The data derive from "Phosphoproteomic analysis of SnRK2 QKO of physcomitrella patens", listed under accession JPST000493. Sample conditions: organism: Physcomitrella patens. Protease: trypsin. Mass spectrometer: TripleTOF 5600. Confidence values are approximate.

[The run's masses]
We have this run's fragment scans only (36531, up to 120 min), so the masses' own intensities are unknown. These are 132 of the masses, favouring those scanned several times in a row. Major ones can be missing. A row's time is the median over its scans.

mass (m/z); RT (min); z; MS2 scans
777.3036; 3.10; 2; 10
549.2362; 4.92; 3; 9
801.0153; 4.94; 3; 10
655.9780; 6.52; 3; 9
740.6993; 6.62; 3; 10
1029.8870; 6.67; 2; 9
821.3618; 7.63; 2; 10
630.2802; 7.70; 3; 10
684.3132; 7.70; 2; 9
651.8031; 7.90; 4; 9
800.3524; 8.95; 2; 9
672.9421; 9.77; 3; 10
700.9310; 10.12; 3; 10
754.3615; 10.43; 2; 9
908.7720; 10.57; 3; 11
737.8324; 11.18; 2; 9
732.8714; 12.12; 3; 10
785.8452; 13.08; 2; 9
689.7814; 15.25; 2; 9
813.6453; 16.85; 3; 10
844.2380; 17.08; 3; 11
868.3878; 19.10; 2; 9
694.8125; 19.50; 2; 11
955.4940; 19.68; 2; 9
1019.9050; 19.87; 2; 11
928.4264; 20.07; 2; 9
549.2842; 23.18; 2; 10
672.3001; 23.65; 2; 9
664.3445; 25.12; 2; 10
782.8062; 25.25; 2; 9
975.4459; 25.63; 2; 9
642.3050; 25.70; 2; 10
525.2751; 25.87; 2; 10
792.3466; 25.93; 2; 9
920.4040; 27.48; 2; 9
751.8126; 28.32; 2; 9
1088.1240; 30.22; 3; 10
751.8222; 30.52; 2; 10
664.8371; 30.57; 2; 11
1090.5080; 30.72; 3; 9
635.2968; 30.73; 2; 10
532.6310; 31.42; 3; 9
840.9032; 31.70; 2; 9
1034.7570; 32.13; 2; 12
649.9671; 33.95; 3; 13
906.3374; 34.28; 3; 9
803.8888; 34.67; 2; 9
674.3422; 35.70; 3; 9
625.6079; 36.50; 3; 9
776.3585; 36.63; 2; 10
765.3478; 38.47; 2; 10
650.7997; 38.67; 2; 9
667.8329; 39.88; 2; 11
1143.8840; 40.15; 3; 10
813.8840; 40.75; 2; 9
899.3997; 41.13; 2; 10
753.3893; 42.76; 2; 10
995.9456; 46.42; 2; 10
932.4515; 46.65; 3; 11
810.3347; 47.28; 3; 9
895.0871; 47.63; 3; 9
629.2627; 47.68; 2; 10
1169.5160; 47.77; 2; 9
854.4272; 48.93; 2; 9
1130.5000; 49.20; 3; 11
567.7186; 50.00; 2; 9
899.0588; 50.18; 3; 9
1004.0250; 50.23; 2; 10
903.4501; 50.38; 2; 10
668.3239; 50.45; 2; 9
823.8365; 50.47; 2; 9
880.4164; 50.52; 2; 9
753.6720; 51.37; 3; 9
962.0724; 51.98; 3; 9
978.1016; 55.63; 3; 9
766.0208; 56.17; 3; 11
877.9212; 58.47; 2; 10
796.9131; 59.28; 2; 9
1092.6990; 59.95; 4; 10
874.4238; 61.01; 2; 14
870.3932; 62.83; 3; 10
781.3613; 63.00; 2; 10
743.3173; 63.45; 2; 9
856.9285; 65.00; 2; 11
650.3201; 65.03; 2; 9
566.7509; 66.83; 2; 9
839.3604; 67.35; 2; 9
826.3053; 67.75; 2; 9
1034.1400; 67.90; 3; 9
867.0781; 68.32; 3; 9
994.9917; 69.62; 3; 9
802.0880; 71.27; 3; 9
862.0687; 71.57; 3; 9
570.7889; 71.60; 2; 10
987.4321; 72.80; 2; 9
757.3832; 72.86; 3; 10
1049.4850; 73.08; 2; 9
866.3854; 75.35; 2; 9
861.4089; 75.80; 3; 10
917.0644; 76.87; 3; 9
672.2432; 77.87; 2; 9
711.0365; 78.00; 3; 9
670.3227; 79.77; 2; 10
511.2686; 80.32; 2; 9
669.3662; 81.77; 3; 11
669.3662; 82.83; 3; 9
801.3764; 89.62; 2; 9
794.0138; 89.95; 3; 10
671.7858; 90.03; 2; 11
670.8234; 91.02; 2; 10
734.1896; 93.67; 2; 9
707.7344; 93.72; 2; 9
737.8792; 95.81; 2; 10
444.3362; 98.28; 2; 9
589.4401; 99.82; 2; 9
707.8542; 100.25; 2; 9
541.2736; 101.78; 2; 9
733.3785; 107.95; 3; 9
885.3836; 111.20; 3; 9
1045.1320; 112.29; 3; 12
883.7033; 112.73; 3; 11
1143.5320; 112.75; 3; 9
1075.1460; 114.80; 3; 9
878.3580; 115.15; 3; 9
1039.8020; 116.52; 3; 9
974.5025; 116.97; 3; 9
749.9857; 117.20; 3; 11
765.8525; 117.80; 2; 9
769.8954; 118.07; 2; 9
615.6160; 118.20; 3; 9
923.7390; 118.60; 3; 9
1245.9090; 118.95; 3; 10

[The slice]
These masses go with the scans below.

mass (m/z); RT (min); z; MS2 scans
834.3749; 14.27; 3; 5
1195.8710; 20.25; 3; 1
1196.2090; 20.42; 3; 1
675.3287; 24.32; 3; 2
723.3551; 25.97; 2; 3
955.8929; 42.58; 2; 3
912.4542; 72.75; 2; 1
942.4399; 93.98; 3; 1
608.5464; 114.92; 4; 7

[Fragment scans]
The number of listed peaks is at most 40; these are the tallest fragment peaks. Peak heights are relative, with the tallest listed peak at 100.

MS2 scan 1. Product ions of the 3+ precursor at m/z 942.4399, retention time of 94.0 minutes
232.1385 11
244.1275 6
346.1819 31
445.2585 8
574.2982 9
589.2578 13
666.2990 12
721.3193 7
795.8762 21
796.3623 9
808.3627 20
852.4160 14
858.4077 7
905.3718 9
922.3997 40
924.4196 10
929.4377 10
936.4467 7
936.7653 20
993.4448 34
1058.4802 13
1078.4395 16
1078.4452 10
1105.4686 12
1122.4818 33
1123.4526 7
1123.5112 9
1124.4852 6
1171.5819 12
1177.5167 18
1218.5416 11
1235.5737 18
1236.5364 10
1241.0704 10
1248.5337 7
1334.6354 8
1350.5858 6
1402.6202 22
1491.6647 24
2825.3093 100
Top hit: TASEGGFENNAVATAAVLEANSM[Oxidation]EVNGR 0.99
Ions assigned: prec = 2825.3093 | y8 = 922.3997 | y9 = 993.4448 | y10 = 1122.4818 | y3 = 346.1819 | b16 = 1491.6647 | b15-H2O = 1402.6202 | y7 = 808.3627 | prec-NH3^3 = 936.7653 | b12 = 1177.5167 | y11 = 1235.5737 | y10-CH4SO = 1058.4802 | y10-NH3 = 1105.4686 | y11-NH3 = 1218.5416 | y2 = 232.1385 | y9-CH4SO = 929.4377 | b11 = 1078.4452 | y8-NH3 = 905.3718 | y5 = 574.2982 | y12 = 1334.6354 | y4 = 445.2585 | y6 = 721.3193 | y8-CH4SO = 858.4077 | b13 = 1248.5337 | prec-H2O^3 = 936.4467 | internal ATA = 244.1275

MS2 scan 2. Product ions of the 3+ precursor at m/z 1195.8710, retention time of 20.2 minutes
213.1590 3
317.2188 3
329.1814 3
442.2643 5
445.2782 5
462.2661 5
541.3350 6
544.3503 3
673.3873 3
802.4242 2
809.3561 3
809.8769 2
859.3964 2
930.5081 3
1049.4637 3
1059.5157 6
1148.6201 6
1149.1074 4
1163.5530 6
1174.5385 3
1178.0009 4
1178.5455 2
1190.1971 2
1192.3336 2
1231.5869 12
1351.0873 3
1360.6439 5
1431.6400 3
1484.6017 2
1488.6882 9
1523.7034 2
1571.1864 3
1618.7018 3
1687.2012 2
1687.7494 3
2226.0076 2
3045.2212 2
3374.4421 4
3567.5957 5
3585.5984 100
Top hit: IVTGAVTEDSESVDKNGS[Phospho]VEGAEGDEQEEVQVAK 0.30 / IVTGAVTEDS[Phospho]ESVDKNGSVEGAEGDEQEEVQVAK 0.25 / IVTGAVTEDSES[Phospho]VDKNGSVEGAEGDEQEEVQVAK 0.25 / IVTGAVT[Phospho]EDSESVDKNGSVEGAEGDEQEEVQVAK 0.10
Ions assigned (best match): prec = 3585.5984 | y11 = 1231.5869 | y14 = 1488.6882 | y9 = 1059.5157 | b6 = 541.3350 | b5 = 442.2643 | y12 = 1360.6439 | y4 = 445.2782 | b23^2 = 1178.0009 | b2 = 213.1590 | internal VTGA = 329.1814 | y3 = 317.2188 | y15^2 = 809.3561 | b30^2 = 1571.1864 | y33-H3PO4^2 = 1687.7494 | y13 = 1431.6400 | y10 = 1174.5385 | y6 = 673.3873 | b20^2 = 1049.4637 | y5 = 544.3503 | y29-H3PO4^2 = 1523.7034 | y28 = 3045.2212 | b22 = 2226.0076 | prec-NH3^3 = 1190.1971 | y32^2 = 1687.2012 | y7 = 802.4242

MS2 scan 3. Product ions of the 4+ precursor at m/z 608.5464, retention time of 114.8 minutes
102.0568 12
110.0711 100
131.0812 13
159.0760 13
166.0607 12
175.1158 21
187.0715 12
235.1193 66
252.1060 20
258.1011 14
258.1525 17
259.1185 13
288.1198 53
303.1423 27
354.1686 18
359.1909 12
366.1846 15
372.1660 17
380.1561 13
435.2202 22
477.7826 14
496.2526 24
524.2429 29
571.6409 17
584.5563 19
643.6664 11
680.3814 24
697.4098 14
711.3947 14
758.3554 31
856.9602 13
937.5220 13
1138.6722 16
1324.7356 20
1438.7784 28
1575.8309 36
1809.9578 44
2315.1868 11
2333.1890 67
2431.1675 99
Top hit: TGEVHPHHNGEALSGILS[Phospho]PSRR 0.80 / TGEVHPHHNGEALS[Phospho]GILSPSRR 0.15
Ions assigned (best match): imm H = 110.0711 | internal HP = 235.1193 | b3 = 288.1198 | y17-H3PO4 = 1809.9578 | y15-H3PO4 = 1575.8309 | b7 = 758.3554 | b5 = 524.2429 | y14-H3PO4 = 1438.7784 | a5 = 496.2526 | y1 = 175.1158 | internal HN = 252.1060 | y13-H3PO4 = 1324.7356 | y4^2 = 258.1525 | y11-H3PO4 = 1138.6722 | y6-H3PO4 = 697.4098 | y9-H3PO4^2 = 477.7826 | b2 = 159.0760 | a2 = 131.0812 | y16-H3PO4^2 = 856.9602 | internal GE = 187.0715

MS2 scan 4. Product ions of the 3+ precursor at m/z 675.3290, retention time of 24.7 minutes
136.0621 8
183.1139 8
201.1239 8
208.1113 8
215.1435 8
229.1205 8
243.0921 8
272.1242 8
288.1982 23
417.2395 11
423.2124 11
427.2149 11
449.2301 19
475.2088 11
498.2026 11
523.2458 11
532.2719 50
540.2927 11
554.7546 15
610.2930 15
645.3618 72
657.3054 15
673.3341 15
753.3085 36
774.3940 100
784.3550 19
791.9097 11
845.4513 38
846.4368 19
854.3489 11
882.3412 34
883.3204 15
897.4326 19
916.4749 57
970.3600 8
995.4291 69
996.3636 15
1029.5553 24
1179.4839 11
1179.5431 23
Top hit: S[Phospho]RSGGIDELLAAEIDEIR 0.55 / SRS[Phospho]GGIDELLAAEIDEIR 0.40
Ions assigned (best match): y6 = 774.3940 | y5 = 645.3618 | b9 = 995.4291 | y8 = 916.4749 | y4 = 532.2719 | y7 = 845.4513 | b8 = 882.3412 | y9 = 1029.5553 | y2 = 288.1982 | b11 = 1179.5431 | b8-H3PO4 = 784.3550 | b9-H3PO4^2 = 449.2301 | b9-H3PO4 = 897.4326 | b10^2 = 554.7546 | y3 = 417.2395 | b6-H3PO4 = 540.2927 | internal ID-CO = 201.1239 | internal ID = 229.1205 | internal AAE = 272.1242

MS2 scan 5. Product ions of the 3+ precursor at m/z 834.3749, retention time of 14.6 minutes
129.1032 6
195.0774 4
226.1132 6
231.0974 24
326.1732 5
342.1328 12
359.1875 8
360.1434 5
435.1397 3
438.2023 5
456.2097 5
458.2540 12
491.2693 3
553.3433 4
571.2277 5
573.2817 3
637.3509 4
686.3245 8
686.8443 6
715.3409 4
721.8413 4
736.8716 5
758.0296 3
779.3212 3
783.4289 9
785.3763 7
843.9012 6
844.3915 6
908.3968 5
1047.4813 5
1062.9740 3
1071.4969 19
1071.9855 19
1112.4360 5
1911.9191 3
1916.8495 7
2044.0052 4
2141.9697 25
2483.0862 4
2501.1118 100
Top hit: ETEPQTEDEAPRAPS[Phospho]PIDVKPD 0.99
Ions assigned: prec = 2501.1118 | y19 = 2141.9697 | b2 = 231.0974 | y19^2 = 1071.4969 | b19^2 = 1071.9855 | y4 = 458.2540 | b3-H2O = 342.1328 | y7 = 783.4289 | y12^2 = 686.3245 | y3 = 359.1875 | y17 = 1916.8495 | y15^2 = 843.9012 | b10-H2O = 1112.4360 | y9 = 1047.4813 | internal TEPQ = 456.2097 | y16^2 = 908.3968 | internal PID = 326.1732 | b3 = 360.1434 | y13^2 = 721.8413 | y12-H3PO4^2 = 637.3509 | y19-H3PO4 = 2044.0052 | y5 = 573.2817 | b19-H2O^2 = 1062.9740

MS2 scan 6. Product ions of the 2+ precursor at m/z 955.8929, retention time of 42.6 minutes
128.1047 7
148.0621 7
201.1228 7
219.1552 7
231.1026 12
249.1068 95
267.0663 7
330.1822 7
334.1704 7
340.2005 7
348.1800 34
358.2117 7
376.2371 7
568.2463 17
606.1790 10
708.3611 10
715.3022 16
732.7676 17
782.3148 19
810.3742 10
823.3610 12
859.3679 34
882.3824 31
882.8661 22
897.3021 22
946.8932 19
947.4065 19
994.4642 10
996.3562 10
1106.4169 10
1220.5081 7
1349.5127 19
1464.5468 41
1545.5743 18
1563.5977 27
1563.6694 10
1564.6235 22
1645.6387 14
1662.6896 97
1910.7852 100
Top hit: VFSSM[Oxidation]FGSSC[Carbamidomethyl]NEDVVTE 0.99
Ions assigned: prec = 1910.7852 | b15 = 1662.6896 | y2 = 249.1068 | b13 = 1464.5468 | y3 = 348.1800 | b8 = 859.3679 | b14 = 1563.5977 | prec-H2O^2 = 946.8932 | b12 = 1349.5127 | b14-H2O = 1545.5743 | b5 = 568.2463 | b6 = 715.3022 | b15-NH3 = 1645.6387 | b10 = 1106.4169 | y1 = 148.0621 | internal VT = 201.1228 | b3 = 334.1704

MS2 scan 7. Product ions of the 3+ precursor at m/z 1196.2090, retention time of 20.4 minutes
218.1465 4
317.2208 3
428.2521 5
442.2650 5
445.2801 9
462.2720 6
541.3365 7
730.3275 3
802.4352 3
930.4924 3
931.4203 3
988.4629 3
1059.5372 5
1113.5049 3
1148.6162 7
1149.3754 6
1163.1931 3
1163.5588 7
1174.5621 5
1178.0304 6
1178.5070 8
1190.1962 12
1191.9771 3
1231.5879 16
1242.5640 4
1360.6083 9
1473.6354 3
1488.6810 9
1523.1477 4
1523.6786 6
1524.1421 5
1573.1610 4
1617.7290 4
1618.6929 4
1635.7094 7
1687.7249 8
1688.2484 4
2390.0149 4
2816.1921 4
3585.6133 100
Top hit: IVTGAVTEDSES[Phospho]VDKNGSVEGAEGDEQEEVQVAK via the M+1 peak 0.35 / IVTGAVTEDSESVDKNGS[Phospho]VEGAEGDEQEEVQVAK via the M+1 peak 0.35 / IVTGAVTEDS[Phospho]ESVDKNGSVEGAEGDEQEEVQVAK via the M+1 peak 0.15 / IVTGAVT[Phospho]EDSESVDKNGSVEGAEGDEQEEVQVAK via the M+1 peak 0.05
Ions assigned (best match): prec = 3585.6133 | y11 = 1231.5879 | prec-NH3^3 = 1190.1962 | y14 = 1488.6810 | y4 = 445.2801 | b6 = 541.3365 | b23^2 = 1178.0304 | y29-H3PO4^2 = 1523.6786 | y10 = 1174.5621 | y9 = 1059.5372 | y4-NH3 = 428.2521 | b5 = 442.2650 | y15 = 1617.7290 | y28^2 = 1523.1477 | y23^2 = 1242.5640 | y8 = 930.4924 | y3 = 317.2208 | b22^2 = 1113.5049 | y7 = 802.4352

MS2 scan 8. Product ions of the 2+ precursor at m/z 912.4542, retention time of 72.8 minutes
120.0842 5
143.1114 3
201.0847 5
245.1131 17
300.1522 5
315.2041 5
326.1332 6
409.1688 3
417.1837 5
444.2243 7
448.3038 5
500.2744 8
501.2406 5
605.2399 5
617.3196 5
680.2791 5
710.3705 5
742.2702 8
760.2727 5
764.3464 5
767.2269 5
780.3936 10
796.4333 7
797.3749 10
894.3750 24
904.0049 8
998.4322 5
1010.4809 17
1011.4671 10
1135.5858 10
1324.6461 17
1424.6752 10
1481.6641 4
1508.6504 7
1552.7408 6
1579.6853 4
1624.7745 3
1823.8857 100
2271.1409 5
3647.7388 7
Top hit: SIAEVTNVTEYEELAR 0.90
Ions assigned: y11 = 1324.6461 | y8 = 1010.4809 | y6 = 780.3936 | b5 = 500.2744 | b8-H2O = 796.4333 | y13 = 1552.7408 | y5 = 617.3196

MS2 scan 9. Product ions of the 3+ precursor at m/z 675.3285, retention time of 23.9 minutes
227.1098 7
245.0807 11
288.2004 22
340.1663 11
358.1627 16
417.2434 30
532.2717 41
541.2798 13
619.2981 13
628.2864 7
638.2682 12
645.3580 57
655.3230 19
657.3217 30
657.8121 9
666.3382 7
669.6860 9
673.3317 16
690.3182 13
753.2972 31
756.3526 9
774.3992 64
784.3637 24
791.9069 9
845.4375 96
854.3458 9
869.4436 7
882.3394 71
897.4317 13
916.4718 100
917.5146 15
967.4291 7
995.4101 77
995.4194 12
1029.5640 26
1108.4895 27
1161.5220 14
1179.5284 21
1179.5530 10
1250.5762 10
Top hit: SRS[Phospho]GGIDELLAAEIDEIR 0.80 / S[Phospho]RSGGIDELLAAEIDEIR 0.20
Ions assigned (best match): y8 = 916.4718 | y7 = 845.4375 | b8 = 882.3394 | y6 = 774.3992 | y5 = 645.3580 | y4 = 532.2717 | b7 = 753.2972 | y3 = 417.2434 | b10 = 1108.4895 | y9 = 1029.5640 | b8-H3PO4 = 784.3637 | y2 = 288.2004 | b11 = 1179.5284 | b7-H3PO4 = 655.3230 | internal IDE = 358.1627 | b11-H2O = 1161.5220 | b11-H3PO4^2 = 541.2798 | b13^2 = 690.3182 | b9-H3PO4 = 897.4317 | b6 = 638.2682 | b9 = 995.4194 | b12 = 1250.5762 | a8 = 854.3458 | a9 = 967.4291 | b2-NH3 = 227.1098

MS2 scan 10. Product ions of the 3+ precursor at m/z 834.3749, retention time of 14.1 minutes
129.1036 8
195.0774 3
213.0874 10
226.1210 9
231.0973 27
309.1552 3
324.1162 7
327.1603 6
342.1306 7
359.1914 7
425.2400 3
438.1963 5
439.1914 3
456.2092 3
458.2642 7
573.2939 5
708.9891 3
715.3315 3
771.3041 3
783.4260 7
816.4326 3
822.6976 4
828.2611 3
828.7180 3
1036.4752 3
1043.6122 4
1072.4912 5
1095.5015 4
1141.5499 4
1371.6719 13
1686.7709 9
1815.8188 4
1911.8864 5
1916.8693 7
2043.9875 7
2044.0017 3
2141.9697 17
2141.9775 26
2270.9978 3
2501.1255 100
Same precursor as scan 5. Recurring here: that scan's b2, y3, y4, y5, y7, y17 and y19.
Top hit: ETEPQTEDEAPRAPS[Phospho]PIDVKPD 0.99
Ions assigned: prec = 2501.1255 | b2 = 231.0973 | y19 = 2141.9775 | y12 = 1371.6719 | b2-H2O = 213.0874 | y15 = 1686.7709 | y3 = 359.1914 | b3-H2O = 342.1306 | y4 = 458.2642 | y17 = 1916.8693 | y7 = 783.4260 | y5 = 573.2939 | y16 = 1815.8188 | internal TEPQ = 456.2092 | internal PIDV = 425.2400 | y19-H3PO4 = 2044.0017 | b20 = 2270.9978

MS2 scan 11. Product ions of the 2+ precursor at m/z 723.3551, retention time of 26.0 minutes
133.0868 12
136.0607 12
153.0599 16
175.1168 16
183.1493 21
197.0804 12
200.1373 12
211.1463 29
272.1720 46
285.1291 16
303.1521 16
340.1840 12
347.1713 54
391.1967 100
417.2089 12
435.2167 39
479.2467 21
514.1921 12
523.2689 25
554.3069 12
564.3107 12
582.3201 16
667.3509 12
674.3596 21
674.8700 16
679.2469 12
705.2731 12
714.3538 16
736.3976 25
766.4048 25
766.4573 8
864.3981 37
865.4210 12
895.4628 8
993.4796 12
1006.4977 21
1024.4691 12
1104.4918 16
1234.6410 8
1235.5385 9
Top hit: IPLEEPQLSS[Phospho]PR 0.90 / IPLEEPQLS[Phospho]SPR 0.10
Ions assigned (best match): y2 = 272.1720 | y7 = 864.3981 | b2 = 211.1463 | a2 = 183.1493 | prec-H3PO4^2 = 674.3596 | b5 = 582.3201 | y1 = 175.1168 | prec-H2O^2 = 714.3538 | y9-H2O = 1104.4918 | b5-H2O = 564.3107 | y11-H3PO4 = 1234.6410 | y8-H3PO4 = 895.4628

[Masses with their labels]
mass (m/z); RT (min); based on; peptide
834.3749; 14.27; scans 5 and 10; ETEPQTEDEAPRAPS[Phospho]PIDVKPD
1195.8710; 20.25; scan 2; IVTGAVTEDSESVDKNGS[Phospho]VEGAEGDEQEEVQVAK (site uncertain)
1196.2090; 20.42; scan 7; IVTGAVTEDSES[Phospho]VDKNGSVEGAEGDEQEEVQVAK via the M+1 peak (site uncertain)
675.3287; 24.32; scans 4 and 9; SRS[Phospho]GGIDELLAAEIDEIR (site uncertain)
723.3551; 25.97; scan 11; IPLEEPQLSS[Phospho]PR (site uncertain)
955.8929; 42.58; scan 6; VFSSM[Oxidation]FGSSC[Carbamidomethyl]NEDVVTE
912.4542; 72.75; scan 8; SIAEVTNVTEYEELAR
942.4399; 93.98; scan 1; TASEGGFENNAVATAAVLEANSM[Oxidation]EVNGR
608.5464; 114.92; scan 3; TGEVHPHHNGEALSGILS[Phospho]PSRR (site uncertain)